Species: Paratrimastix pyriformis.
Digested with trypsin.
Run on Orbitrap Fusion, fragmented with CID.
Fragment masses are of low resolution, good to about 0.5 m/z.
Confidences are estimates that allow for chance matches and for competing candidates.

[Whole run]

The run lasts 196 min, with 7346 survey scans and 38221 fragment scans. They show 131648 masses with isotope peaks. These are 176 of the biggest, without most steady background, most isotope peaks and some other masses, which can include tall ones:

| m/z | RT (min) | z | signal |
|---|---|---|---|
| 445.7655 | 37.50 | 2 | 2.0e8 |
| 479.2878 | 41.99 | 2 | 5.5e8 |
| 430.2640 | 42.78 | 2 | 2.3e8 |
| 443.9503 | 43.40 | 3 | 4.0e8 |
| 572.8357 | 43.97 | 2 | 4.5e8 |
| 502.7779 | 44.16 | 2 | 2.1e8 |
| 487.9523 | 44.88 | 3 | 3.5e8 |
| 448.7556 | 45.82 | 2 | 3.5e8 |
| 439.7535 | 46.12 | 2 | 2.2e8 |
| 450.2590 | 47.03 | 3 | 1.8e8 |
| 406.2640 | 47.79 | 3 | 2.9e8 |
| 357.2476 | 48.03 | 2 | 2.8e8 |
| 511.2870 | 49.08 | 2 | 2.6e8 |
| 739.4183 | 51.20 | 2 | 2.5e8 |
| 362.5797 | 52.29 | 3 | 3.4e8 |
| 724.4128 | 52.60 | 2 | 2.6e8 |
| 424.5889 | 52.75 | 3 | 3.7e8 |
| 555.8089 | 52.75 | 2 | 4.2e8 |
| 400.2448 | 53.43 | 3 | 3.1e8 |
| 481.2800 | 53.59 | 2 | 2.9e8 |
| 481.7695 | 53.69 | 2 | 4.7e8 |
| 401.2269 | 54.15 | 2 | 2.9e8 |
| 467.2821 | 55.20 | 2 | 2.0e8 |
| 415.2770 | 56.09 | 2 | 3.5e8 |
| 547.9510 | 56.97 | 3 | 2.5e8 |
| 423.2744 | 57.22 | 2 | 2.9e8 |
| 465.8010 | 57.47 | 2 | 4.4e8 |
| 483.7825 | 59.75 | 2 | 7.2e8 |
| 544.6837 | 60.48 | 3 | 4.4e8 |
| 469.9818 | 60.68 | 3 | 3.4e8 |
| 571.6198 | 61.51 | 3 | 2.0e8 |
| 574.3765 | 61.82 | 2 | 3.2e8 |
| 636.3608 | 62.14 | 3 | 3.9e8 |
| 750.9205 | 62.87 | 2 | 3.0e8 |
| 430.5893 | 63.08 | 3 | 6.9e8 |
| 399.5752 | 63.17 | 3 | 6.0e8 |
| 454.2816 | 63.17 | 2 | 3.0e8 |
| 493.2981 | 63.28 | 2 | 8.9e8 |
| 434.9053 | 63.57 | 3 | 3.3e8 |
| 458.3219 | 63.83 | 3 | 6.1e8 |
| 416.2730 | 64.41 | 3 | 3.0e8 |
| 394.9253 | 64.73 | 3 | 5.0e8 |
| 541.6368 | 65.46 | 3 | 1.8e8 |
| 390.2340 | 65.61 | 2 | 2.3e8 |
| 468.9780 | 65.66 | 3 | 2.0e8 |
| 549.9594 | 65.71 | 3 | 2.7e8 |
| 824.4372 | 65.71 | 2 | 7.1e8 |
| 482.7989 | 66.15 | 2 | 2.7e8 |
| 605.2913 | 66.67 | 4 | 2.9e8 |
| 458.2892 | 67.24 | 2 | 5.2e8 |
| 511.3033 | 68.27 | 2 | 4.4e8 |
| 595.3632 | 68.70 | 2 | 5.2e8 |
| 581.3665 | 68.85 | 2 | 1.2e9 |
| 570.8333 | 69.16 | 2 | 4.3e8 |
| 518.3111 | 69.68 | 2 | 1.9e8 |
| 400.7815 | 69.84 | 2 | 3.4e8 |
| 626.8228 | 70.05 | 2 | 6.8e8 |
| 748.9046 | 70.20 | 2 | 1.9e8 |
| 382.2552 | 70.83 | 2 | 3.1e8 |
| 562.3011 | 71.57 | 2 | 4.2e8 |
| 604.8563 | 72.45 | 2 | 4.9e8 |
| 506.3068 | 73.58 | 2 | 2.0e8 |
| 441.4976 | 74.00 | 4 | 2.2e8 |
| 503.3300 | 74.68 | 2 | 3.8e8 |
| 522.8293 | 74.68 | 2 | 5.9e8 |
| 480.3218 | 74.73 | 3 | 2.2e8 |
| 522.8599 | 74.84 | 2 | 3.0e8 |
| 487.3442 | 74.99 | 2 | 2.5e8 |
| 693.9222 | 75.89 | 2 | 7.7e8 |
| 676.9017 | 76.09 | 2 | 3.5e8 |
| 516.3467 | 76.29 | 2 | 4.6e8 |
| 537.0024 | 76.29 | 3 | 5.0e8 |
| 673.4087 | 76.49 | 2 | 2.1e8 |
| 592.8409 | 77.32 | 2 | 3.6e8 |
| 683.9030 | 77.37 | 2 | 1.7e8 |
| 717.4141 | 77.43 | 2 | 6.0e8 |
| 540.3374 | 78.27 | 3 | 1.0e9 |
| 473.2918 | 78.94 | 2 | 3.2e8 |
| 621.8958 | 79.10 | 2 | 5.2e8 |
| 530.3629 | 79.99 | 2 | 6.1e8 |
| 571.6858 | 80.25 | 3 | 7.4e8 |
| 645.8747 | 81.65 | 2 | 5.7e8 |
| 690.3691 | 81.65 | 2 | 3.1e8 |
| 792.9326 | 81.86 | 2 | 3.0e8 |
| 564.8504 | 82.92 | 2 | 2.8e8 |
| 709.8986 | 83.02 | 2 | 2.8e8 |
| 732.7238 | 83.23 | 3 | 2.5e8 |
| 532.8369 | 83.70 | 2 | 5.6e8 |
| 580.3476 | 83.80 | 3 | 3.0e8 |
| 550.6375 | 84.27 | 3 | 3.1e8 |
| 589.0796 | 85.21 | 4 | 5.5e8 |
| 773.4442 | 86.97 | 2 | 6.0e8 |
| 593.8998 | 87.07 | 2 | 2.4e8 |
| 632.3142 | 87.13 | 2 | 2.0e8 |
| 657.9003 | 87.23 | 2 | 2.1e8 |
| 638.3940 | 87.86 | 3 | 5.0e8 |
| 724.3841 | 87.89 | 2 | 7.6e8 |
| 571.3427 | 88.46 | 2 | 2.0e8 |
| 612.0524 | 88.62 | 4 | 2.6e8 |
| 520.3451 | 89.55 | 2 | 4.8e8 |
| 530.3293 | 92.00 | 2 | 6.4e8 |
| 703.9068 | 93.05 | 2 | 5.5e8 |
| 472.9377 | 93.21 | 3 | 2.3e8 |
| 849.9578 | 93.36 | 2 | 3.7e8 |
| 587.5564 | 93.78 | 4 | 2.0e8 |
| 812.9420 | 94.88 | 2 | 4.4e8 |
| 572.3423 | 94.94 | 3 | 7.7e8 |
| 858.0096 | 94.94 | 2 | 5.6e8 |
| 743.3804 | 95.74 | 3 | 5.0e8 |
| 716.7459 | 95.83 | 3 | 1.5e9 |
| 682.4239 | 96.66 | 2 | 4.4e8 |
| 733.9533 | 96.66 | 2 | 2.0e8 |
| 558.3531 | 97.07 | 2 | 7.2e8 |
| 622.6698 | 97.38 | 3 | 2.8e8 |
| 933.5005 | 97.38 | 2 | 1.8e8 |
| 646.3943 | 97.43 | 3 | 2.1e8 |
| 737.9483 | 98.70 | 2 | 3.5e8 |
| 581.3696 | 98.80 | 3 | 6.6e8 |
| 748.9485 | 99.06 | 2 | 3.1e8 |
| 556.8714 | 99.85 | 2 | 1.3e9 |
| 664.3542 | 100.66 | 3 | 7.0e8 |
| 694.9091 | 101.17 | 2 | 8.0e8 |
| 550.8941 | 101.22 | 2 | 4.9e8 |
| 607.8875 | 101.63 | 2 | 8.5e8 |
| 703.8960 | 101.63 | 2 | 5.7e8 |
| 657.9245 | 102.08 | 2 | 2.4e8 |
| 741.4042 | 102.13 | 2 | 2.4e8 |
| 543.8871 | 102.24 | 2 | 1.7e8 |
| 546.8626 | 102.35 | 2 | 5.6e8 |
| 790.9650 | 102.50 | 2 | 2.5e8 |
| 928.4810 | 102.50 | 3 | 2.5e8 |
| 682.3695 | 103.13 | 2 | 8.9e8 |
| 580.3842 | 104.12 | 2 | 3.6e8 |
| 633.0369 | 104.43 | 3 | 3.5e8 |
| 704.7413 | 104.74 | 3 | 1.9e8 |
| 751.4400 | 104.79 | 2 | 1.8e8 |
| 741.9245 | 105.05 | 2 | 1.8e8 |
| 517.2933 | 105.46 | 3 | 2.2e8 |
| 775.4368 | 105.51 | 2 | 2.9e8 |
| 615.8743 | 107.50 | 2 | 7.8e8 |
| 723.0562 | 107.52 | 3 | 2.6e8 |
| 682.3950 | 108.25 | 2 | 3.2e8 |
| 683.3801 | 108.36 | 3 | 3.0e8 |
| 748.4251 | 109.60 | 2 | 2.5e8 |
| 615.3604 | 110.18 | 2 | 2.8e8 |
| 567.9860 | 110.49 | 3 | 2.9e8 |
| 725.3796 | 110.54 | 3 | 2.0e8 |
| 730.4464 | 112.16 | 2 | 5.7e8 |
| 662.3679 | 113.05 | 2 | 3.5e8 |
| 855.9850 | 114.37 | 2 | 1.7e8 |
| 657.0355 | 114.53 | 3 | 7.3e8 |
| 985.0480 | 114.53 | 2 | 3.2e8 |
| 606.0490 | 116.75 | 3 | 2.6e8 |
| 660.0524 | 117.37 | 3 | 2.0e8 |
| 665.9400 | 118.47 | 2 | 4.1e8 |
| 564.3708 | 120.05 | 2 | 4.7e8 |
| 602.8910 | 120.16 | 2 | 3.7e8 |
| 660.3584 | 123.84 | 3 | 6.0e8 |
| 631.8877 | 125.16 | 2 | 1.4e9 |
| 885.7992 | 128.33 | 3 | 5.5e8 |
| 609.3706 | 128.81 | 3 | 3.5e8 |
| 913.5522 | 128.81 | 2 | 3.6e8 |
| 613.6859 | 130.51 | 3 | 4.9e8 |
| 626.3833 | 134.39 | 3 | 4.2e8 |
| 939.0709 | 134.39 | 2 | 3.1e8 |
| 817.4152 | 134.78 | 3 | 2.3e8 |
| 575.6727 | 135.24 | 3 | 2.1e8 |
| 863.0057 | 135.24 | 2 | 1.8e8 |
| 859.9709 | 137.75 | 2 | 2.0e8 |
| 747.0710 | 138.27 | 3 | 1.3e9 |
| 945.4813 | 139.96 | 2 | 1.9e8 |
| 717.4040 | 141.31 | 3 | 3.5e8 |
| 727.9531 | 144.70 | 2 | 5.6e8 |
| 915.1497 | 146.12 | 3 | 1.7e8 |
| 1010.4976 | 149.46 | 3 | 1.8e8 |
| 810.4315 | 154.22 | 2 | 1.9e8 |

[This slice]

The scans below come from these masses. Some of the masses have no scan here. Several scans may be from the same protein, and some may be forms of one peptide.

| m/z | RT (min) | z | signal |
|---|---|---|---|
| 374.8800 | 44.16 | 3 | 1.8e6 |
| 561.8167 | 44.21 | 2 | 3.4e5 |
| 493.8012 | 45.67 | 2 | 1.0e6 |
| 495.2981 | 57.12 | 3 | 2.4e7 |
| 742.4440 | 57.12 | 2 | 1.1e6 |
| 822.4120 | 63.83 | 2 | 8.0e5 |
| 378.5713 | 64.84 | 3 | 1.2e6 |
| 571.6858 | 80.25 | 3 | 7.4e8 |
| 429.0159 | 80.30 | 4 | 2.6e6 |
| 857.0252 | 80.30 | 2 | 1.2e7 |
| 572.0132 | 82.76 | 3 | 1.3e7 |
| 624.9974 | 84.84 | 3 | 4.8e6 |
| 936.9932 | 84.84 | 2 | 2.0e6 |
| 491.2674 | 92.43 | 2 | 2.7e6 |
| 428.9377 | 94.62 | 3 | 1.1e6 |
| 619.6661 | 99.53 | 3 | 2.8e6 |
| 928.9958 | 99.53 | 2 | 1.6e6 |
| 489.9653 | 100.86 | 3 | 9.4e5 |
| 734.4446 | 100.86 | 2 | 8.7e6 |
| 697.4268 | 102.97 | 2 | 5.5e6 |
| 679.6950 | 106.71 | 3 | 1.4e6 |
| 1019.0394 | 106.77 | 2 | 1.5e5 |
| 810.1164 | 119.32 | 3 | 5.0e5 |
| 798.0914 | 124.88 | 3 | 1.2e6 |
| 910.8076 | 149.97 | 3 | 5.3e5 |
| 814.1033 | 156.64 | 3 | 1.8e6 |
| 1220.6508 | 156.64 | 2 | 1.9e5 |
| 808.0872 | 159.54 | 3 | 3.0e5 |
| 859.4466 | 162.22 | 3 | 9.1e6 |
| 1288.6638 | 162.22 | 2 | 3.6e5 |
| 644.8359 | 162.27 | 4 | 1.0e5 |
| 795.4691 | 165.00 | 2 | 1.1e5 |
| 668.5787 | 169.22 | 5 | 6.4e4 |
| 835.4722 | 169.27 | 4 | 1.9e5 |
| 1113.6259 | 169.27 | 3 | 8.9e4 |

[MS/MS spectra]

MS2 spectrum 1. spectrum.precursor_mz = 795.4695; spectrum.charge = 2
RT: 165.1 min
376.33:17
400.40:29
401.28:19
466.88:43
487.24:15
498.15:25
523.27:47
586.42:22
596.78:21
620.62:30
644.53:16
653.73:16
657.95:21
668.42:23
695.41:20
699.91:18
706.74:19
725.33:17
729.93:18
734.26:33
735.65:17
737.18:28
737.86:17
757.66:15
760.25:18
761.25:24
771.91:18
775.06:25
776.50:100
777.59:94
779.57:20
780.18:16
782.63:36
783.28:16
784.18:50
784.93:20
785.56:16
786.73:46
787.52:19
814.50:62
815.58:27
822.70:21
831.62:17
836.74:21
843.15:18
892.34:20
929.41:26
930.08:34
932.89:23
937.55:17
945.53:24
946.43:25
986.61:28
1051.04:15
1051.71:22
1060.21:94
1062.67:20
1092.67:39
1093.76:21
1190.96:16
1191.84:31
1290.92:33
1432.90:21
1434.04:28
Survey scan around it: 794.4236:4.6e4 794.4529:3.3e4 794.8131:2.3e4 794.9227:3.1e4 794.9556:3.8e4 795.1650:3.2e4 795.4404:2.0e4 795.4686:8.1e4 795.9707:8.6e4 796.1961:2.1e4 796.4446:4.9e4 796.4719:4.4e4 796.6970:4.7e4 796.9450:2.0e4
Candidate: (tmt)-AVSVLDMFPILR (0.99)
Identified fragments: b2 at 400.40; y3 at 401.28; b3 at 487.24; b4 at 586.42; y6 at 776.50; prec-H2O²⁺ at 786.73; b6 at 814.50; b6 isotope at 815.58; b7 at 945.53; y8-H2O at 986.61; b8 at 1092.67; b8 isotope at 1093.76

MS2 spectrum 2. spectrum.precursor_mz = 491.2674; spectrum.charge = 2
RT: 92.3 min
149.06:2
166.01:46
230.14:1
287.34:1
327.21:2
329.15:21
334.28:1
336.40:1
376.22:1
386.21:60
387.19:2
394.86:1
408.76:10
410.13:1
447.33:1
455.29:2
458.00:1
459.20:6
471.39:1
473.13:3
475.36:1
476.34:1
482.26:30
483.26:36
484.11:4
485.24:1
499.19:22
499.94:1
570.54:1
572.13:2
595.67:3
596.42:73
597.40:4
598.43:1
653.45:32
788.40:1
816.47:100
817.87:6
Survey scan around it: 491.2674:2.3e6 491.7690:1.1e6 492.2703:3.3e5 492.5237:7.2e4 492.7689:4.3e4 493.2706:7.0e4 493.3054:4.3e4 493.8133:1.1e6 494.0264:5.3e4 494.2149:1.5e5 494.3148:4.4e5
Candidate: (tmt)-GPVIGYM(ox) (0.99)
Identified fragments: y1 at 166.01; y2 at 329.15; y3 at 386.21; y3 isotope at 387.19; prec-H2O²⁺ at 482.26; b3 at 483.26; b3 isotope at 484.11; y4 at 499.19; b4 at 596.42; b4 isotope at 597.40; b5 at 653.45; b6 at 816.47

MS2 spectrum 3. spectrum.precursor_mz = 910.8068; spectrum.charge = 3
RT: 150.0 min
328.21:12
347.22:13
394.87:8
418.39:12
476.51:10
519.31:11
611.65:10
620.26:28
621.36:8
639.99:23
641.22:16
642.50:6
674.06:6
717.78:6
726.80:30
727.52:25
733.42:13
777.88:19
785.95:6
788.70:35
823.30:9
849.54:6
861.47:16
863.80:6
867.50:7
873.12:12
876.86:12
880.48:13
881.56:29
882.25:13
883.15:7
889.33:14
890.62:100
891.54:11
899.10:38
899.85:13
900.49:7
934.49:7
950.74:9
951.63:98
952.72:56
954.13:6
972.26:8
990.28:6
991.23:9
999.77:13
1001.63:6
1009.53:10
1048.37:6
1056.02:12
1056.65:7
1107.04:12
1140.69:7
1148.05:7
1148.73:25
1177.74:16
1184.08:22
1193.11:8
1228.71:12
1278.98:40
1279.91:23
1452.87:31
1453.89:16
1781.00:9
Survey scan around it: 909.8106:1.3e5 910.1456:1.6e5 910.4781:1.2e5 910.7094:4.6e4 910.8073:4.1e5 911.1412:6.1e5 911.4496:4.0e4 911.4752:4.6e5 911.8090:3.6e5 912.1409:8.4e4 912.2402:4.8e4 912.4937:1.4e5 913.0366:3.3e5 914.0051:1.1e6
Candidate: (tmt)-AVLQFYPETPSQMEFLTTAATR (0.99)
Identified fragments: y3 at 347.22; b5²⁺ at 394.87; y4 at 418.39; b6²⁺ at 476.51; y5 at 519.31; y6 at 620.26; y6 isotope at 621.36; b9²⁺ at 639.99; y13²⁺ at 726.80; y7 at 733.42; y14²⁺ at 777.88; b5 at 788.70; b13²⁺ at 861.47; y8 at 880.48; y16-H2O²⁺ at 881.56; y16²⁺ at 890.62; b6-NH3 at 934.49; b6 at 951.63; b6 isotope at 952.72; y17²⁺ at 972.26; b15²⁺ at 999.77; y9 at 1009.53; b16²⁺ at 1056.02; b17²⁺ at 1107.04; y10 at 1140.69; b18-H2O²⁺ at 1148.05; b8 at 1177.74; b21²⁺ at 1278.98; y13 at 1452.87; y13 isotope at 1453.89

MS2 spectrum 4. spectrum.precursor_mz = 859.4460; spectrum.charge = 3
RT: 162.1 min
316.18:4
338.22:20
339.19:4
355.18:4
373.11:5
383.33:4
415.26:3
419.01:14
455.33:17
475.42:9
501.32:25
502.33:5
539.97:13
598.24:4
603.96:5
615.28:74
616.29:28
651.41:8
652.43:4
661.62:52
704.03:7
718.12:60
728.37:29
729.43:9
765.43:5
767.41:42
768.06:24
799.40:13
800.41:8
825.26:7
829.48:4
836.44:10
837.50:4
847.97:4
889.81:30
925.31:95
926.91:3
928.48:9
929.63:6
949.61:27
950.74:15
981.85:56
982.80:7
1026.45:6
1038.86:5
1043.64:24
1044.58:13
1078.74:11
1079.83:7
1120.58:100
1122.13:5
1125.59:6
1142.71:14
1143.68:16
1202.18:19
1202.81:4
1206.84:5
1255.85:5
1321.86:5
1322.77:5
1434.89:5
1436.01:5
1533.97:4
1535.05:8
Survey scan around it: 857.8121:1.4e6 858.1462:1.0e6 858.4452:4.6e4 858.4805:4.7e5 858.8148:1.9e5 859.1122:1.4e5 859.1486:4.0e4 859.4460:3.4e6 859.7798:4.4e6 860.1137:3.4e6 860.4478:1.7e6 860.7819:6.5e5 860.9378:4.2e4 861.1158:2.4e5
Candidate: (tmt)-GPAPVNAIEQDIVDEAINYYR (0.99)
Identified fragments: y2 at 338.22; b7²⁺ at 419.01; b3 at 455.33; b8²⁺ at 475.42; y3 at 501.32; y3 isotope at 502.33; b9²⁺ at 539.97; y4-NH3 at 598.24; b10²⁺ at 603.96; y4 at 615.28; y4 isotope at 616.29; b5 at 651.41; b11²⁺ at 661.62; b12²⁺ at 718.12; y5 at 728.37; y5 isotope at 729.43; b6 at 765.43; b13²⁺ at 767.41; y6 at 799.40; y6 isotope at 800.41; b14²⁺ at 825.26; b7 at 836.44; b7 isotope at 837.50; b15²⁺ at 889.81; b16²⁺ at 925.31; y7 at 928.48; y7 isotope at 929.63; b8 at 949.61; b8 isotope at 950.74; b17²⁺ at 981.85; y8-NH3 at 1026.45; b18²⁺ at 1038.86; y8 at 1043.64; y8 isotope at 1044.58; b9 at 1078.74; b9 isotope at 1079.83; y9-NH3 at 1125.59; y9 at 1142.71; b10 at 1206.84; y10 at 1255.85; b11 at 1321.86; b11 isotope at 1322.77; b12 at 1434.89; b12 isotope at 1436.01; b13 at 1533.97

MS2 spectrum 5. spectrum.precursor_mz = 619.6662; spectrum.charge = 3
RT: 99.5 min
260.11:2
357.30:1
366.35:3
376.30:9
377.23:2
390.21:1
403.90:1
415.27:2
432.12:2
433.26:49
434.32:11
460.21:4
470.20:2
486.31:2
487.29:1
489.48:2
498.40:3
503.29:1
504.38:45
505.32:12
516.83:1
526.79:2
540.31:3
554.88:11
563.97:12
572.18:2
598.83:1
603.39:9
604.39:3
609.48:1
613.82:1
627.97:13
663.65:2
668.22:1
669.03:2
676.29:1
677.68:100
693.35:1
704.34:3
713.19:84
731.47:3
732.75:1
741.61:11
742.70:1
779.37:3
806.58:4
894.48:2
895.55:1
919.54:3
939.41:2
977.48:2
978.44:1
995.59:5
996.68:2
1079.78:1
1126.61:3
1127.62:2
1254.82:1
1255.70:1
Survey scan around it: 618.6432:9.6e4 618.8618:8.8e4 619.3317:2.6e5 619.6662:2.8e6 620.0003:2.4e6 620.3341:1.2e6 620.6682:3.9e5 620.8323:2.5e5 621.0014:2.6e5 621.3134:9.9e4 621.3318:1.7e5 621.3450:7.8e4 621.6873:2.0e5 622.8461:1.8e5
Candidate: (tmt)-LTGDYDTMQVAGK(tmt) (0.99)
Identified fragments: y5²⁺ at 366.35; y1 at 376.30; y1 isotope at 377.23; y2 at 433.26; y2 isotope at 434.32; b7²⁺ at 498.40; y3 at 504.38; y3 isotope at 505.32; b8-H2O²⁺ at 554.88; b8²⁺ at 563.97; y4 at 603.39; y4 isotope at 604.39; b9²⁺ at 627.97; b10²⁺ at 677.68; b11²⁺ at 713.19; y5 at 731.47; b12²⁺ at 741.61; b5 at 779.37; b6 at 894.48; b6 isotope at 895.55; b7-H2O at 977.48; b7-H2O isotope at 978.44; b7 at 995.59; b7 isotope at 996.68; b8 at 1126.61; b8 isotope at 1127.62

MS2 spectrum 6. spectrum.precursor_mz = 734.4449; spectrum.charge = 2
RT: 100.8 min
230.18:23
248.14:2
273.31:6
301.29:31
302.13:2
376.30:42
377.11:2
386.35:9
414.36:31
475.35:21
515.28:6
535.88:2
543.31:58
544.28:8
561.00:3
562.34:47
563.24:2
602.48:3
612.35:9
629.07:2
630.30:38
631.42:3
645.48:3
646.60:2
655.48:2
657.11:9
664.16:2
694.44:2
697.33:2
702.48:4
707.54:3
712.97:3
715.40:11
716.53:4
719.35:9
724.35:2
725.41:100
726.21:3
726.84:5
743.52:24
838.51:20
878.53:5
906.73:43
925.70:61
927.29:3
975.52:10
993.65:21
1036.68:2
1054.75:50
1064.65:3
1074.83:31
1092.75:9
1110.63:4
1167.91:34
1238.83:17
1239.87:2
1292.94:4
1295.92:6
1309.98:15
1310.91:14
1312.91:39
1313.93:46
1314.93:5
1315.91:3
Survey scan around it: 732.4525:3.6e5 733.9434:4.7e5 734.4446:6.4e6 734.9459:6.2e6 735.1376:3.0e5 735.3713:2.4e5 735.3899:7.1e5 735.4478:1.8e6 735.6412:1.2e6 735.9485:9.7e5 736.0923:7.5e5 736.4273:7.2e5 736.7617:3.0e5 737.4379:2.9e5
Candidate: (tmt)-AIQ(deam)SLYSVK(tmt) (0.99)
Identified fragments: a1 at 273.31; b1 at 301.29; y1 at 376.30; y1 isotope at 377.11; a2 at 386.35; b2 at 414.36; y2 at 475.35; a3 at 515.28; b3 at 543.31; b3 isotope at 544.28; y3 at 562.34; y3 isotope at 563.24; a4 at 602.48; b4-H2O at 612.35; b4 at 630.30; b4 isotope at 631.42; y4-H2O at 707.54; b5 at 743.52; y5 at 838.51; a6 at 878.53; b6 at 906.73; y6 at 925.70; b7-H2O at 975.52; b7 at 993.65; y7-H2O at 1036.68; y7 at 1054.75; a8 at 1064.65; b8 at 1092.75; y8 at 1167.91

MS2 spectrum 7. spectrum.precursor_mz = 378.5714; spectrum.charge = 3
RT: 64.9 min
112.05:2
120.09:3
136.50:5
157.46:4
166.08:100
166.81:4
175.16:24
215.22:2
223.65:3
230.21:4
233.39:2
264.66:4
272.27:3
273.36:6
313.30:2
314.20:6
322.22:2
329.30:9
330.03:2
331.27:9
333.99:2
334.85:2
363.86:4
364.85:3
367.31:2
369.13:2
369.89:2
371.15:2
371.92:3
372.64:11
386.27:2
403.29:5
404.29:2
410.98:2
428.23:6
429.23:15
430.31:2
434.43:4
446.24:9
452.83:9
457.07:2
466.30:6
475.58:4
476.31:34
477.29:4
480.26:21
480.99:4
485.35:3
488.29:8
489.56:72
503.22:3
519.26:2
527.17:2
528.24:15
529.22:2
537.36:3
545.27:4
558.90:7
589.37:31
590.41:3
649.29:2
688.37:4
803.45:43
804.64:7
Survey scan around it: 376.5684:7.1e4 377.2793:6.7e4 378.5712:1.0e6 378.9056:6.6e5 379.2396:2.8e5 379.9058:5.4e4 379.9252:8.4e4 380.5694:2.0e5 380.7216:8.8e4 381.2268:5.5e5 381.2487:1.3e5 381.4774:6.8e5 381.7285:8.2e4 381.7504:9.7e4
Candidate: (tmt)-VFIVDRR (0.99)
Identified fragments: immonium F at 120.09; y2²⁺ at 166.08; y1 at 175.16; y3²⁺ at 223.65; y4²⁺ at 273.36; y2-NH3 at 314.20; b1 at 329.30; y2 at 331.27; prec-H2O³⁺ at 372.64; y6²⁺ at 403.29; y3-H2O at 428.23; y3-NH3 at 429.23; y3-NH3 isotope at 430.31; y3 at 446.24; b2 at 476.31; b2 isotope at 477.29; b6²⁺ at 480.26; y4-NH3 at 528.24; y4-NH3 isotope at 529.22; y4 at 545.27; b3 at 589.37; b3 isotope at 590.41; b4 at 688.37; b5 at 803.45; b5 isotope at 804.64

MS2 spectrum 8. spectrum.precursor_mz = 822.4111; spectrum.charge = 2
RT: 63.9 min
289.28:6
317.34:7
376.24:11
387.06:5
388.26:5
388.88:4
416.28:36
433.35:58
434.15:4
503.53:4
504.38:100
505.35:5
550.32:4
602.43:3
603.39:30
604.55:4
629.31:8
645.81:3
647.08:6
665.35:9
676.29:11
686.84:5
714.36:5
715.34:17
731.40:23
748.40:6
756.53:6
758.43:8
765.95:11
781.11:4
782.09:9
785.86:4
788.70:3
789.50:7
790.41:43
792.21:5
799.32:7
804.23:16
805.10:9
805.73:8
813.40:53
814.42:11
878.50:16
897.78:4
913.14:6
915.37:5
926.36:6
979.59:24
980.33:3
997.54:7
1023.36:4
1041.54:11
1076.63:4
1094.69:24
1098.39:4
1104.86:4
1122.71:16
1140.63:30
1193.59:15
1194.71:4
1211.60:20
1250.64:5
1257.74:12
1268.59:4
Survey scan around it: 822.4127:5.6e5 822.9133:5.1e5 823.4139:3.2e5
Relative to scan 5, the neutral mass is about 213.17 Da lighter. Recurring here: that scan's y1, y2, y3, y4 and y5.
Candidate: LTGDYDTM(ox)QVAGK(tmt) (0.99)
Identified fragments: y1 at 376.24; b4 at 387.06; y2-NH3 at 416.28; y2 at 433.35; y2 isotope at 434.15; y3 at 504.38; y3 isotope at 505.35; b5 at 550.32; y4 at 603.39; y4 isotope at 604.55; y9²⁺ at 629.31; b6 at 665.35; y10²⁺ at 686.84; y11²⁺ at 715.34; y5 at 731.40; b7-H2O at 748.40; y12²⁺ at 765.95; prec-H2O²⁺ at 813.40; y6 at 878.50; y7 at 979.59; b9-H2O at 1023.36; b9 at 1041.54; y8-H2O at 1076.63; y8 at 1094.69; b10-H2O at 1122.71; b10 at 1140.63; b11-H2O at 1193.59; b11-H2O isotope at 1194.71; b11 at 1211.60; b12-H2O at 1250.64; y9 at 1257.74; b12 at 1268.59

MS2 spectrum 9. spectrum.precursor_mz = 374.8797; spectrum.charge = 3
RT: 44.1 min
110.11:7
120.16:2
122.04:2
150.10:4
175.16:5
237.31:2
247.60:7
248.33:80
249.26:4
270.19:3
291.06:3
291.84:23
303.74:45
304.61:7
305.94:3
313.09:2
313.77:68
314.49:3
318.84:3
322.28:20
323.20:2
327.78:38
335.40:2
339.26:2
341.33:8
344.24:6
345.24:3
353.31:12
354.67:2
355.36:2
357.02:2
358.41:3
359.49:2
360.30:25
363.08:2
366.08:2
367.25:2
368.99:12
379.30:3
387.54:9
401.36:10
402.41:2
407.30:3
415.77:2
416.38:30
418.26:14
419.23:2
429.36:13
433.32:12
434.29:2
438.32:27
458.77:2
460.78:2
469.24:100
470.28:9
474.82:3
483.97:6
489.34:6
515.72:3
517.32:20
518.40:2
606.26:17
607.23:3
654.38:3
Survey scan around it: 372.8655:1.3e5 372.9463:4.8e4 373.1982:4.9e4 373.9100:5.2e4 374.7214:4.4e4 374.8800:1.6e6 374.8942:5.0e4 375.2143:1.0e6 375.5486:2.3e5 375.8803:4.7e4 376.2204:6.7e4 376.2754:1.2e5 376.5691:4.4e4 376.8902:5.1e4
Candidate: (tmt)-TSVHFFR (0.95)
Identified fragments: immonium H at 110.11; immonium F at 120.16; y1 at 175.16; y4²⁺ at 303.74; y2 at 322.28; b4²⁺ at 327.78; y5²⁺ at 353.31; prec-H2O³⁺ at 368.99; b5²⁺ at 401.36; b2 at 418.26; b2 isotope at 419.23; y3 at 469.24; y3 isotope at 470.28; b6²⁺ at 474.82; a3 at 489.34; b3 at 517.32; b3 isotope at 518.40; y4 at 606.26; y4 isotope at 607.23; b4 at 654.38

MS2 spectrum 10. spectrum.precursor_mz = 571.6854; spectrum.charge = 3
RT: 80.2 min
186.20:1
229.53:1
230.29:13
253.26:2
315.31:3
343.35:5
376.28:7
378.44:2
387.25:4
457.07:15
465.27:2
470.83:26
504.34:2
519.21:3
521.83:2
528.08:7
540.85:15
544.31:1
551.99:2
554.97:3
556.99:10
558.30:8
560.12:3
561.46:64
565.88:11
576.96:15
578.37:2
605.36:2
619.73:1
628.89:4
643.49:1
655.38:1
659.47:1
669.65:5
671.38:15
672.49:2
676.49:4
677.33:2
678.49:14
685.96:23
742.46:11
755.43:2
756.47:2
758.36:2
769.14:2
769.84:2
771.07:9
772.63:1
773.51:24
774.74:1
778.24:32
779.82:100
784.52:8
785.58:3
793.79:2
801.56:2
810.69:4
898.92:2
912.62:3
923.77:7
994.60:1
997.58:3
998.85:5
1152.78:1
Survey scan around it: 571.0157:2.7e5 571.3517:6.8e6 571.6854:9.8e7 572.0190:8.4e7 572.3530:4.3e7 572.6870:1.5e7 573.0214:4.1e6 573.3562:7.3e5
Candidate: (tmt)-INTLIRPDGQK(tmt) (0.99)
Identified fragments: a1 at 315.31; b1 at 343.35; y1 at 376.28; y5²⁺ at 387.25; b6²⁺ at 470.83; y2 at 504.34; b7²⁺ at 519.21; b3 at 558.30; y3 at 561.46; prec-H2O³⁺ at 565.88; b8²⁺ at 576.96; y9²⁺ at 628.89; b10²⁺ at 669.65; b4 at 671.38; b4 isotope at 672.49; y4 at 676.49; y4 isotope at 677.33; y10²⁺ at 685.96; y5 at 773.51; b5 at 784.52; b5 isotope at 785.58

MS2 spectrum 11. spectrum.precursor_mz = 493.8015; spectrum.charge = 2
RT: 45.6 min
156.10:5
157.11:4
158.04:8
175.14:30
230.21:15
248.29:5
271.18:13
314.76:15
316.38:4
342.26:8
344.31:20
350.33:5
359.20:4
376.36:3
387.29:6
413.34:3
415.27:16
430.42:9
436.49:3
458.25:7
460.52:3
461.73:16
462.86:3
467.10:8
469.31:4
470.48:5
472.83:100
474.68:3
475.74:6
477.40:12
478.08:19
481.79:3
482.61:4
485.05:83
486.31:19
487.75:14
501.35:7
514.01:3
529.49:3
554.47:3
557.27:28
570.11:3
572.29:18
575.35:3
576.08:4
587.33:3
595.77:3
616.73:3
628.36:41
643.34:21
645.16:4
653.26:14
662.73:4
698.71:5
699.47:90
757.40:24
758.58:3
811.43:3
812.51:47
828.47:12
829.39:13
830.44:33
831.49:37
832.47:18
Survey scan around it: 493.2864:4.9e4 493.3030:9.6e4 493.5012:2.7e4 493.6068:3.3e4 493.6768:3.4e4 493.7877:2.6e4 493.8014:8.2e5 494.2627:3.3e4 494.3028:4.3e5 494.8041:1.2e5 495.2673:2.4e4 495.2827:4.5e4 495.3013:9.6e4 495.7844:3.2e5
Candidate: (tmt)-NAAAAALR (0.99)
Identified fragments: y1 at 175.14; y2-NH3 at 271.18; y3-NH3 at 342.26; b1 at 344.31; y3 at 359.20; a2 at 387.29; y4-NH3 at 413.34; b2 at 415.27; y4 at 430.42; a3 at 458.25; b3-NH3 at 469.31; prec-H2O²⁺ at 485.05; b3 at 486.31; y5 at 501.35; b4 at 557.27; y6 at 572.29; b5 at 628.36; y7 at 643.34; b6 at 699.47; b7 at 812.51

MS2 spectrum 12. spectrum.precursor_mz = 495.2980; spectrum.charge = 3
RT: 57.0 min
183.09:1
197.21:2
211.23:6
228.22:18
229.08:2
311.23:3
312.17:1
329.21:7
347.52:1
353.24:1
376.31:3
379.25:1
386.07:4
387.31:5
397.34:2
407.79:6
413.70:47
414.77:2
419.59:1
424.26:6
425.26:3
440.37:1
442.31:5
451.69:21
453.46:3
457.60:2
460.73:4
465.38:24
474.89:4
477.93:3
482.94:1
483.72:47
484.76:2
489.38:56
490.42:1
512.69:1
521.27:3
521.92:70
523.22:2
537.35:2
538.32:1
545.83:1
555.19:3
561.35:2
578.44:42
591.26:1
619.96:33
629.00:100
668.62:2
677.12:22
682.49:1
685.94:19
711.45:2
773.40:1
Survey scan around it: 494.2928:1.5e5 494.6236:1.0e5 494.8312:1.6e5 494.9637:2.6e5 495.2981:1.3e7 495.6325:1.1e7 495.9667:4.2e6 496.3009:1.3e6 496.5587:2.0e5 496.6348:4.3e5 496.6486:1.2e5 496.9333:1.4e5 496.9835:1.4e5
Against scan 10, the neutral mass is about 229.16 Da lighter. Recurring here: that scan's y1, y3, y5²⁺, y9²⁺ and y10²⁺. Moved by the same mass: that scan's b3 to 329.21, b4 to 442.31.
Candidate: INTLIRPDGQK(tmt) (0.99)
Identified fragments: b2-NH3 at 211.23; b2 at 228.22; b3-H2O at 311.23; b3 at 329.21; y1 at 376.31; y5²⁺ at 387.31; b4-H2O at 424.26; b4 at 442.31; y10-H2O³⁺ at 451.69; y6²⁺ at 465.38; prec-H2O³⁺ at 489.38; y7²⁺ at 521.92; b5-H2O at 537.35; y3 at 561.35; y8²⁺ at 578.44; y9²⁺ at 629.00; y10-H2O²⁺ at 677.12; y10²⁺ at 685.94

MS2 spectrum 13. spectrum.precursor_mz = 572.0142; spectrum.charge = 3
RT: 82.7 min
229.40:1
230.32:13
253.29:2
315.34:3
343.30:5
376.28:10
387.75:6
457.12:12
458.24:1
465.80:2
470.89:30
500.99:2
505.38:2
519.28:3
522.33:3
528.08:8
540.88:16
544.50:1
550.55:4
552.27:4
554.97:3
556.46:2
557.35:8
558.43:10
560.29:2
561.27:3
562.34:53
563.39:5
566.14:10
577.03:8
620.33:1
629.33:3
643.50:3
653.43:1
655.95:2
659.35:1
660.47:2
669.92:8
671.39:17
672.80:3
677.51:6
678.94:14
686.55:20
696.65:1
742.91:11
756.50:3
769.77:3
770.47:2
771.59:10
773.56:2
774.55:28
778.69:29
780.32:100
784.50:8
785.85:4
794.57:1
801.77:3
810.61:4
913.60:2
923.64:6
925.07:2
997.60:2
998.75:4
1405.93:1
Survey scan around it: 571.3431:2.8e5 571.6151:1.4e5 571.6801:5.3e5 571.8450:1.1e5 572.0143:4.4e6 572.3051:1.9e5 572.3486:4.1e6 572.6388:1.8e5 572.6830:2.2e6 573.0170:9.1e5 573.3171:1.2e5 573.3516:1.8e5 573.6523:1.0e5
Compared with scan 10, the neutral mass is about 0.99 Da heavier. The peaks in common include that scan's b5, b6²⁺, b7²⁺, b8²⁺, b10²⁺, y1, y5²⁺ and y9²⁺.
Candidate: (tmt)-INTLIRPDGQ(deam)K(tmt) (0.99)
Identified fragments: y2²⁺ at 253.29; a1 at 315.34; b1 at 343.30; y1 at 376.28; y5²⁺ at 387.75; b6²⁺ at 470.89; y2 at 505.38; b7²⁺ at 519.28; y7²⁺ at 522.33; b3 at 558.43; y3 at 562.34; y3 isotope at 563.39; prec-H2O³⁺ at 566.14; b8²⁺ at 577.03; y9²⁺ at 629.33; a4 at 643.50; b10²⁺ at 669.92; b4 at 671.39; y10²⁺ at 686.55; y5 at 774.55; b5 at 784.50; b6-NH3 at 923.64

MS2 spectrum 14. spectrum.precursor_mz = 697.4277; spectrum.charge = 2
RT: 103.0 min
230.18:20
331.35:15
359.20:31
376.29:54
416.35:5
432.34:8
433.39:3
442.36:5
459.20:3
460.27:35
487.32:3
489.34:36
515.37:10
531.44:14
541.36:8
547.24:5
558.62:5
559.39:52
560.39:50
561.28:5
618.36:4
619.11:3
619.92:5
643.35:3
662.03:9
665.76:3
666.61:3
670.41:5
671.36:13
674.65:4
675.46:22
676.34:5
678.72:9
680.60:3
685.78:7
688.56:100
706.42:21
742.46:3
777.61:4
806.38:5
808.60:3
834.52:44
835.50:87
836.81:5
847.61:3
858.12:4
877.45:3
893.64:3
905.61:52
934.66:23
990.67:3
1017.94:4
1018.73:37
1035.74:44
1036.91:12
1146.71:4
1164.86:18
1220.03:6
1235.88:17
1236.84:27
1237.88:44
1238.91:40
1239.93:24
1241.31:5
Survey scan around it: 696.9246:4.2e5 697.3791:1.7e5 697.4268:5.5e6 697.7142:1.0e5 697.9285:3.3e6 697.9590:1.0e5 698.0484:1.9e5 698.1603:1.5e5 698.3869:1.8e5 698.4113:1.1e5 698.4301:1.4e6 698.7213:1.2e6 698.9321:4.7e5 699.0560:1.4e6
Candidate: (tmt)-ETVFQALK(tmt) (0.99)
Identified fragments: a1 at 331.35; b1 at 359.20; y1 at 376.29; a2 at 432.34; b2-H2O at 442.36; b2 at 460.27; y2 at 489.34; a3 at 531.44; b3-H2O at 541.36; b3 at 559.39; y4-NH3 at 671.36; b4 at 706.42; b5 at 834.52; y5 at 835.50; a6 at 877.45; b6 at 905.61; y6 at 934.66; a7 at 990.67; b7 at 1018.73; y7 at 1035.74; y7 isotope at 1036.91

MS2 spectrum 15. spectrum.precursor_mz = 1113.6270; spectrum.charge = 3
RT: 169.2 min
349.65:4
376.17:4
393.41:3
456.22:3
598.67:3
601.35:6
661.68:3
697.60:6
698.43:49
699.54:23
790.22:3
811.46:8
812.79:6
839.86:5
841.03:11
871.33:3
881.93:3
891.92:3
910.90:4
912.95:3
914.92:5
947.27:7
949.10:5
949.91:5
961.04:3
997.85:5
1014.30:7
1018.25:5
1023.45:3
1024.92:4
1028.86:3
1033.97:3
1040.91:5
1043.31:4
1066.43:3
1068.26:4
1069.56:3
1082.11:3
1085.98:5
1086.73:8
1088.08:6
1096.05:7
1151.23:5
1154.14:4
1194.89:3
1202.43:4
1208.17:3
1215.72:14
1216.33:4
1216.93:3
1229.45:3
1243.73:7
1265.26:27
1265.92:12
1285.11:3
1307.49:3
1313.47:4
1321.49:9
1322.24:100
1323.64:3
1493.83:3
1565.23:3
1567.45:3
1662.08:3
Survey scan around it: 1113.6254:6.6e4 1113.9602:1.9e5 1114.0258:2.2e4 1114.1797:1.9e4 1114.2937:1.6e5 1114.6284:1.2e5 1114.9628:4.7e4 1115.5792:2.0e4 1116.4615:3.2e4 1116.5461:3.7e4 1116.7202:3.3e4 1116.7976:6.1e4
Candidate: (tmt)-RLPLSDGLLQAVADTLYDEEVLPPQK(tmt) (0.99)
Identified fragments: y1 at 376.17; y3 at 601.35; y4 at 698.43; y4 isotope at 699.54; y5 at 811.46; b14²⁺ at 839.86; b16²⁺ at 947.27; b18²⁺ at 1085.98; b9 at 1194.89; b22²⁺ at 1321.49

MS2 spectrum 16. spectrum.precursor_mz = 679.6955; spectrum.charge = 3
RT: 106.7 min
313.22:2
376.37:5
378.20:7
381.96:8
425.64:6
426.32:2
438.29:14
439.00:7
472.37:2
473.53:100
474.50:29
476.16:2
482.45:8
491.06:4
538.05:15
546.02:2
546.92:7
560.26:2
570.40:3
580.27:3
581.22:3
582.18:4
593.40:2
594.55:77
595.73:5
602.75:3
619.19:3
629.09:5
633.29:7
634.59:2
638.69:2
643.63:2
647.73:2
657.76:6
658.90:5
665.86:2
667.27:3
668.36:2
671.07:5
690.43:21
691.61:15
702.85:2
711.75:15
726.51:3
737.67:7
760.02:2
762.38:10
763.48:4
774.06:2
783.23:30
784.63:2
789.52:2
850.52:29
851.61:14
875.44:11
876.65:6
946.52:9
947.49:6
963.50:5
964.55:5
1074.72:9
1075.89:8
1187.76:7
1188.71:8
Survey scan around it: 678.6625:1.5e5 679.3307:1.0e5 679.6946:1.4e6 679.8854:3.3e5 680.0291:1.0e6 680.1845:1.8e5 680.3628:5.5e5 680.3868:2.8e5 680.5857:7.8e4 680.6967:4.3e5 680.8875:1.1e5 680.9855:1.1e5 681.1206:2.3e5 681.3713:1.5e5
Candidate: (tmt)-TSAAMALAQIC(cam)GC(cam)PK(tmt) (0.99)
Identified fragments: y1 at 376.37; b7²⁺ at 438.29; y2 at 473.53; y2 isotope at 474.50; y6²⁺ at 482.45; b9²⁺ at 538.05; b4 at 560.26; b10²⁺ at 594.55; y3 at 633.29; y4 at 690.43; b6 at 762.38; b6 isotope at 763.48; b13²⁺ at 783.23; y5 at 850.52; y5 isotope at 851.61; b7 at 875.44; b8 or y6-NH3 at 946.52; y6 at 963.50; b9 at 1074.72; b9 isotope at 1075.89; b10 at 1187.76

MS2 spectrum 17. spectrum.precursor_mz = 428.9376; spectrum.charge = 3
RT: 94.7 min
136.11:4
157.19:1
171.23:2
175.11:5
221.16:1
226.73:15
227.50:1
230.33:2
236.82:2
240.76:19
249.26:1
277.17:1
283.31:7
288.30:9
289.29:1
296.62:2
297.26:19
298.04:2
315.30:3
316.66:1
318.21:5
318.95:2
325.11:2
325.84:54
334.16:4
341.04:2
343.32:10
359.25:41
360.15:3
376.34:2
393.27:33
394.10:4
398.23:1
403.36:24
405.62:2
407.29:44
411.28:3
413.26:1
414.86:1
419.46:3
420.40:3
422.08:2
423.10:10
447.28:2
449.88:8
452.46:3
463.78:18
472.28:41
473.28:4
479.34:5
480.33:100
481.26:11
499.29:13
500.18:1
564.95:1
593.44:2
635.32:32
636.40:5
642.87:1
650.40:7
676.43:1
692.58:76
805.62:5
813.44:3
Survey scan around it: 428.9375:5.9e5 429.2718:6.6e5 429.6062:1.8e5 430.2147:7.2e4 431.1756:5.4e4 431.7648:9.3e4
Candidate: (tmt)-LHLGYLAIR (0.99)
Identified fragments: immonium Y at 136.11; y1 at 175.11; b2²⁺ at 240.76; y2 at 288.30; b3²⁺ at 297.26; a1 at 315.30; y5²⁺ at 318.21; b4²⁺ at 325.84; b1 at 343.32; y3 at 359.25; y3 isotope at 360.15; y7²⁺ at 403.36; b5²⁺ at 407.29; prec-H2O³⁺ at 423.10; a2 at 452.46; b6²⁺ at 463.78; y4 or y8²⁺ at 472.28; b2 at 480.33; b2 isotope at 481.26; b7²⁺ at 499.29; b3 at 593.44; y5 at 635.32; y5 isotope at 636.40; b4 at 650.40; y6 at 692.58; y7 at 805.62; b5 at 813.44

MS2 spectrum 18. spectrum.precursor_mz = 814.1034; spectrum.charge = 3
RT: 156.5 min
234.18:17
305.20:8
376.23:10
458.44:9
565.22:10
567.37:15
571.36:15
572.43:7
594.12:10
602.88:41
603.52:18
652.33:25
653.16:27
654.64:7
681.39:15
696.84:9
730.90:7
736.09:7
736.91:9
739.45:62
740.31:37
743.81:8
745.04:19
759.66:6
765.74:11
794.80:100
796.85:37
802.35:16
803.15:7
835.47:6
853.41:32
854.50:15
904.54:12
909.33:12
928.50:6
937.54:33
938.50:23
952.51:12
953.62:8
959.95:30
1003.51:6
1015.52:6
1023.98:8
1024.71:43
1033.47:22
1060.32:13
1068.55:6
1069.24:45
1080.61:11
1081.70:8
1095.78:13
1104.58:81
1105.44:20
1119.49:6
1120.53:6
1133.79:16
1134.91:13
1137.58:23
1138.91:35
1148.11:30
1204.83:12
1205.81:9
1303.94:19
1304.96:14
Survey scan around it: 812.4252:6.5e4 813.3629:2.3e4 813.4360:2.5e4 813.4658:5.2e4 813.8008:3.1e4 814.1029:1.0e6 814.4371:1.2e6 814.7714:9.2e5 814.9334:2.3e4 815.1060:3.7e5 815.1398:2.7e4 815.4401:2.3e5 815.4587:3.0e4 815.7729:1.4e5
Candidate: (tmt)-LDLPAPTPVAVGQVNDTFAASQ (0.99)
Identified fragments: y2 at 234.18; y3 at 305.20; y4 at 376.23; b2 at 458.44; b3 at 571.36; b3 isotope at 572.43; b10²⁺ at 602.88; b11²⁺ at 652.33; b12²⁺ at 681.39; b13-H2O²⁺ at 736.09; y7 or b5 at 739.45; b13²⁺ at 745.04; b14²⁺ at 794.80; y8-H2O at 835.47; y8 at 853.41; y8 isotope at 854.50; b16²⁺ at 909.33; b7 at 937.54; b7 isotope at 938.50; y9 at 952.51; y9 isotope at 953.62; b17²⁺ at 959.95; b18-H2O²⁺ at 1023.98; b18²⁺ at 1033.47; b19²⁺ at 1068.55; y10 at 1080.61; y10 isotope at 1081.70; b20²⁺ at 1104.58; y11-H2O at 1119.49; y11-NH3 at 1120.53; b9 at 1133.79; b9 isotope at 1134.91; y11 at 1137.58; b21-H2O²⁺ at 1138.91; b21²⁺ at 1148.11; b10 at 1204.83; b10 isotope at 1205.81; b11 at 1303.94; b11 isotope at 1304.96

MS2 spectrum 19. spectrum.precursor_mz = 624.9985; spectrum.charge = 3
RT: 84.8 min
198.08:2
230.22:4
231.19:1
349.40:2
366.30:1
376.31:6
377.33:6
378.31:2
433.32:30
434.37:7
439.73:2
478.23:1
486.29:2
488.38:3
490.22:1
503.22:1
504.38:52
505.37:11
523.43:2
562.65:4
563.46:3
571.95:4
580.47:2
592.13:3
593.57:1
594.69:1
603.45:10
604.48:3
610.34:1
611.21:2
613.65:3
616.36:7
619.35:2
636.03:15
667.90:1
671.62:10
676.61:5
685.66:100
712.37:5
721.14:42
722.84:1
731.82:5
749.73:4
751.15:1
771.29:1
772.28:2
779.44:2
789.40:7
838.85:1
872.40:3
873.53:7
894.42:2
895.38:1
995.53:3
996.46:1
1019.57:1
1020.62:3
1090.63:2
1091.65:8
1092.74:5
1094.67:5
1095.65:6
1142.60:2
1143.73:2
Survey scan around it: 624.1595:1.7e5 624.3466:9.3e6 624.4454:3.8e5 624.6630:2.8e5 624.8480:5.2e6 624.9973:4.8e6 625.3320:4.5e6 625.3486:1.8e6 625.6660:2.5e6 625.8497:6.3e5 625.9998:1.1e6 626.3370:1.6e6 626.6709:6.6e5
Against scan 8, the neutral mass is about 229.17 Da heavier. Shared peaks include scan 8's y1, y2, y3, y4 and y8. Moved by the same mass: scan 8's b4 to 616.36, b6 to 894.42.
Candidate: (tmt)-LTGDYDTM(ox)QVAGK(tmt) (0.99)
Identified fragments: y1 at 376.31; y2 at 433.32; y2 isotope at 434.37; y3 at 504.38; y3 isotope at 505.37; b8²⁺ at 571.95; y4 at 603.45; y4 isotope at 604.48; b4 at 616.36; b9²⁺ at 636.03; b10²⁺ at 685.66; b11²⁺ at 721.14; b6 at 894.42; b6 isotope at 895.38; b7 at 995.53; b7 isotope at 996.46; y8 at 1094.67; b8 at 1142.60; b8 isotope at 1143.73

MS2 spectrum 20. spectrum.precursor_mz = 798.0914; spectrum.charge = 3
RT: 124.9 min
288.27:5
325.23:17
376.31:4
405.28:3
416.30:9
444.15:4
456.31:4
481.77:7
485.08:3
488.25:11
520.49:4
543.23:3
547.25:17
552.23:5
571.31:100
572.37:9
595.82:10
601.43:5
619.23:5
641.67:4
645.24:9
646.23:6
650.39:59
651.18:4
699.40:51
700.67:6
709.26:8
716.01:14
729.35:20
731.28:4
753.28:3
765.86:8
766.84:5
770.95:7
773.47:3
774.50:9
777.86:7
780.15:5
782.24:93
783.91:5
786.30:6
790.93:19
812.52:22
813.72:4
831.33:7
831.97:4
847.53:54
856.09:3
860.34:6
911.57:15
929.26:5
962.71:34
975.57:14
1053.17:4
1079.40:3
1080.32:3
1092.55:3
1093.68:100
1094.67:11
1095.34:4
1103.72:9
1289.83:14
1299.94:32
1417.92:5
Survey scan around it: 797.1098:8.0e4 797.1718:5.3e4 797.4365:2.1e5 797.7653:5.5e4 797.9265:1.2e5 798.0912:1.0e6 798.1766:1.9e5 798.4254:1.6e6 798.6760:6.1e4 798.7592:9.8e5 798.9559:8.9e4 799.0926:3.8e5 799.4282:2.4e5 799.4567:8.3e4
Candidate: (tmt)-ITTTQGMMPVQYIQPGQ(deam)IR (0.95)
Identified fragments: y2 at 288.27; a2 or b6²⁺ at 416.30; y4-H2O at 456.31; y8²⁺ at 488.25; y5 at 571.31; y5 isotope at 572.37; b9²⁺ at 595.82; b10²⁺ at 645.24; y11²⁺ at 650.39; y6 at 699.40; b11²⁺ at 709.26; y12²⁺ at 716.01; b5 at 774.50; b12²⁺ at 790.93; y7 at 812.52; b13²⁺ at 847.53; b14²⁺ at 911.57; b7 at 962.71; y8 at 975.57; b17²⁺ at 1053.17; b8 at 1093.68; b8 isotope at 1094.67; y9 at 1103.72; b10 at 1289.83; y11 at 1299.94; b11 at 1417.92

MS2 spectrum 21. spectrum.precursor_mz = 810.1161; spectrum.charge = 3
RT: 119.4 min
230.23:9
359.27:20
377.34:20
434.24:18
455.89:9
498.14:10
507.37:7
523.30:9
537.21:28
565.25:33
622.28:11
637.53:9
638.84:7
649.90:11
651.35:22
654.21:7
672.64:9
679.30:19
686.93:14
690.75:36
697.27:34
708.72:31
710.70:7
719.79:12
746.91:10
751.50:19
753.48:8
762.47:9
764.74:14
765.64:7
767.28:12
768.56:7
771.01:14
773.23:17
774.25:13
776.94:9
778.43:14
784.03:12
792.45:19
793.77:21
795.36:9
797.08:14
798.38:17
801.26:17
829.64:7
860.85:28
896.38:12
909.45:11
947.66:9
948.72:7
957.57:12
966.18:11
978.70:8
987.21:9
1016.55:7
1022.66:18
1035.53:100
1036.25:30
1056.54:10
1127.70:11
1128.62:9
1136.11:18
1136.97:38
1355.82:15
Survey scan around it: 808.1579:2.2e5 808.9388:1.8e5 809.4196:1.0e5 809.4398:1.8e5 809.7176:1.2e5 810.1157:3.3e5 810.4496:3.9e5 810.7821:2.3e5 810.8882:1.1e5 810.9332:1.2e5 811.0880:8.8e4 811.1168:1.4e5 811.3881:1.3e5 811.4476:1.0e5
Candidate: (tmt)-EPPK(tmt)YPMAC(cam)GMPILPLR (0.99)
Identified fragments: b1 at 359.27; b4²⁺ at 455.89; b8²⁺ at 686.93; y6-H2O or y16³⁺ at 690.75; y6 at 708.72; b9²⁺ at 767.28; b10²⁺ at 795.36; b12²⁺ at 909.45; b13²⁺ at 966.18; y15²⁺ at 987.21; b14²⁺ at 1022.66; y16²⁺ at 1035.53; y9 at 1056.54; y10 or b16²⁺ at 1127.70; y12 at 1355.82

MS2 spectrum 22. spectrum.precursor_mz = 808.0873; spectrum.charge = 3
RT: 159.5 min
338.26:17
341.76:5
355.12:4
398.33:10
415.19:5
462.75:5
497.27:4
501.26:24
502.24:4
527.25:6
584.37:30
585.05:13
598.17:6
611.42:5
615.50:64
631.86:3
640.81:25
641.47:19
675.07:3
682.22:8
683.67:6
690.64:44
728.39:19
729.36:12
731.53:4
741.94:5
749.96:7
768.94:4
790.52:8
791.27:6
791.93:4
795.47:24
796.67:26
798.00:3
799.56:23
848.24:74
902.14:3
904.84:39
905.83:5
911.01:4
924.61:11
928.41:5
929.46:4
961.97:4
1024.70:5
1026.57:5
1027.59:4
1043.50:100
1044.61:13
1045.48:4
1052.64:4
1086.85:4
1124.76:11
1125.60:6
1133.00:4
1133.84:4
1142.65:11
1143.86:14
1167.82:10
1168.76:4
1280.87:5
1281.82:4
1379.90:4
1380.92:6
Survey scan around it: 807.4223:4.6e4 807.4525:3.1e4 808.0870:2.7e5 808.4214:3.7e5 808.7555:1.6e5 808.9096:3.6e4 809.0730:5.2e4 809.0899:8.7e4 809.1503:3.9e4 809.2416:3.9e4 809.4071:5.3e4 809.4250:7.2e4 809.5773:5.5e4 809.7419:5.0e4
Compared with scan 4, this peptide measures about 154.08 Da lighter. Shared peaks include that scan's y2, y3, y4, y5, y6, y7, y8 and y9. Shifted by that mass: that scan's b5 to 497.27 (b3 here), b6 to 611.42 (b4 here), b8 to 795.47 (b6 here), b9 to 924.61 (b7 here), b10 to 1052.64 (b8 here).
Candidate: (tmt)-APVNAIEQDIVDEAINYYR (0.99)
Identified fragments: y2 at 338.26; b2 at 398.33; b3 at 497.27; y3 at 501.26; y3 isotope at 502.24; b9²⁺ at 584.37; b4 at 611.42; y4 at 615.50; b10²⁺ at 640.81; b11²⁺ at 690.64; y5 at 728.39; y5 isotope at 729.36; y12²⁺ at 749.96; b6 at 795.47; y6 at 799.56; b14²⁺ at 848.24; b15²⁺ at 904.84; b7 at 924.61; y7 at 928.41; a8 at 1024.70; y8-NH3 at 1026.57; y8 at 1043.50; y8 isotope at 1044.61; b8 at 1052.64; b18²⁺ at 1124.76; y9 at 1142.65; b9 at 1167.82; b9 isotope at 1168.76; b10 at 1280.87; b10 isotope at 1281.82; b11 at 1379.90

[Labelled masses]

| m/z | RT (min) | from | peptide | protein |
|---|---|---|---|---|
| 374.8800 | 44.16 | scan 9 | (tmt)-TSVHFFR | 60S ribosomal protein L25 (A0ABQ8UET1) |
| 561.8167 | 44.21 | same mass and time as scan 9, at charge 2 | (tmt)-TSVHFFR | 60S ribosomal protein L25 (A0ABQ8UET1) |
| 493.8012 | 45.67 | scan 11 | (tmt)-NAAAAALR | Uncharacterized protein (A0ABQ8UQP6) |
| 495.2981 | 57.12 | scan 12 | INTLIRPDGQK(tmt) | 60S ribosomal protein L25 (A0ABQ8UET1) |
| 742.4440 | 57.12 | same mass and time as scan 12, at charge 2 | INTLIRPDGQK(tmt) | 60S ribosomal protein L25 (A0ABQ8UET1) |
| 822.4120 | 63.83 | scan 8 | LTGDYDTM(ox)QVAGK(tmt) | 60S ribosomal protein L25 (A0ABQ8UET1) |
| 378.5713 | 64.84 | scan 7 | (tmt)-VFIVDRR | 60S ribosomal protein L25 (A0ABQ8UET1) |
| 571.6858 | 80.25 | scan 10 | (tmt)-INTLIRPDGQK(tmt) | 60S ribosomal protein L25 (A0ABQ8UET1) |
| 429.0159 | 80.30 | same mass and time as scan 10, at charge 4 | (tmt)-INTLIRPDGQK(tmt) | 60S ribosomal protein L25 (A0ABQ8UET1) |
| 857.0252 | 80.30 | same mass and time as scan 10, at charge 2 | (tmt)-INTLIRPDGQK(tmt) | 60S ribosomal protein L25 (A0ABQ8UET1) |
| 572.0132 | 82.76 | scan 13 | (tmt)-INTLIRPDGQ(deam)K(tmt) | 60S ribosomal protein L25 (A0ABQ8UET1) |
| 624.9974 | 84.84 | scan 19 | (tmt)-LTGDYDTM(ox)QVAGK(tmt) | 60S ribosomal protein L25 (A0ABQ8UET1) |
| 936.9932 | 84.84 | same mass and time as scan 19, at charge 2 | (tmt)-LTGDYDTM(ox)QVAGK(tmt) | 60S ribosomal protein L25 (A0ABQ8UET1) |
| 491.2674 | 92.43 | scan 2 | (tmt)-GPVIGYM(ox) | Saposin B-type domain-containing protein (A0ABQ8UW07) |
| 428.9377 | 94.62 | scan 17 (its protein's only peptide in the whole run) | (tmt)-LHLGYLAIR | LUC7 related protein (A0ABQ8UQB8) (rests on one peptide) |
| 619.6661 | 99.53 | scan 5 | (tmt)-LTGDYDTMQVAGK(tmt) | 60S ribosomal protein L25 (A0ABQ8UET1) |
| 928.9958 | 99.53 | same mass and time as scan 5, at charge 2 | (tmt)-LTGDYDTMQVAGK(tmt) | 60S ribosomal protein L25 (A0ABQ8UET1) |
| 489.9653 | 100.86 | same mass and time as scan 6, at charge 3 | (tmt)-AIQ(deam)SLYSVK(tmt) | 60S ribosomal protein L25 (A0ABQ8UET1) |
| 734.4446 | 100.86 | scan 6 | (tmt)-AIQ(deam)SLYSVK(tmt) | 60S ribosomal protein L25 (A0ABQ8UET1) |
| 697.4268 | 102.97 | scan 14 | (tmt)-ETVFQALK(tmt) | Uncharacterized protein (A0ABQ8UQP6) |
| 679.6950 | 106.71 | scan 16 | (tmt)-TSAAMALAQIC(cam)GC(cam)PK(tmt) | Uncharacterized protein (A0ABQ8UQP6) |
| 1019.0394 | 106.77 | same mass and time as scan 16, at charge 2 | (tmt)-TSAAMALAQIC(cam)GC(cam)PK(tmt) | Uncharacterized protein (A0ABQ8UQP6) |
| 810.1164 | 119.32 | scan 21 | (tmt)-EPPK(tmt)YPMAC(cam)GMPILPLR | Actin-related protein 2/3 complex subunit 3 (A0ABQ8UT04) |
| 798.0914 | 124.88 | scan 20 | (tmt)-ITTTQGMMPVQYIQPGQ(deam)IR | Saposin B-type domain-containing protein (A0ABQ8UW07) |
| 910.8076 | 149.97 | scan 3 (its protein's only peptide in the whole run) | (tmt)-AVLQFYPETPSQMEFLTTAATR | Williams-beuren syndrome critical region protein (A0ABQ8UDF0) (rests on one peptide) |
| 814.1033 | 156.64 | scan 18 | (tmt)-LDLPAPTPVAVGQVNDTFAASQ | Uncharacterized protein (A0ABQ8UQP6) |
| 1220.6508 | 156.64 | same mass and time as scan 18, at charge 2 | (tmt)-LDLPAPTPVAVGQVNDTFAASQ | Uncharacterized protein (A0ABQ8UQP6) |
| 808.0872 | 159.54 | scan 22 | (tmt)-APVNAIEQDIVDEAINYYR | Actin-related protein 2/3 complex subunit 3 (A0ABQ8UT04) |
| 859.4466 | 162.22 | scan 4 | (tmt)-GPAPVNAIEQDIVDEAINYYR | Actin-related protein 2/3 complex subunit 3 (A0ABQ8UT04) |
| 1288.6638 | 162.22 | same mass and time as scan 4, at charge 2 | (tmt)-GPAPVNAIEQDIVDEAINYYR | Actin-related protein 2/3 complex subunit 3 (A0ABQ8UT04) |
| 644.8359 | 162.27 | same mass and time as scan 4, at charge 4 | (tmt)-GPAPVNAIEQDIVDEAINYYR | Actin-related protein 2/3 complex subunit 3 (A0ABQ8UT04) |
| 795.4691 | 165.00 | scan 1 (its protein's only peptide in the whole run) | (tmt)-AVSVLDMFPILR | Tyrosine-protein kinase ephrin type A/B receptor-like domain-containing protein (A0ABQ8UAJ2) (rests on one peptide) |
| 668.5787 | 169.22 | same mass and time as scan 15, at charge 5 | (tmt)-RLPLSDGLLQAVADTLYDEEVLPPQK(tmt) | Uncharacterized protein (A0ABQ8UQP6) |
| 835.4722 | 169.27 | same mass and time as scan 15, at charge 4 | (tmt)-RLPLSDGLLQAVADTLYDEEVLPPQK(tmt) | Uncharacterized protein (A0ABQ8UQP6) |
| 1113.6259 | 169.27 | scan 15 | (tmt)-RLPLSDGLLQAVADTLYDEEVLPPQK(tmt) | Uncharacterized protein (A0ABQ8UQP6) |

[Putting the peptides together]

- Scans 2 and 20: 2 peptides of Saposin B-type domain-containing protein (PAPYR_2130, A0ABQ8UW07). These scans cover residues 225-243 and 374-380 of its 380 residues.
- Scans 4, 21 and 22: 3 peptides of Actin-related protein 2/3 complex subunit 3 (PAPYR_854, A0ABQ8UT04). These scans cover residues 14-30 and 36-56 of its 194 residues.
- Scans 5, 6, 7, 8, 9, 10, 12, 13 and 19: 5 peptides of 60S ribosomal protein L25 (PAPYR_9730, A0ABQ8UET1). These scans cover residues 16-22, 71-77, 86-94, 98-108 and 114-126 of its 130 residues.
- Scans 11, 14, 15, 16 and 18: 5 peptides of Uncharacterized protein (PAPYR_3381, A0ABQ8UQP6). These scans cover residues 565-572, 761-775, 915-922, 1207-1232 and 1251-1272 of its 1272 residues.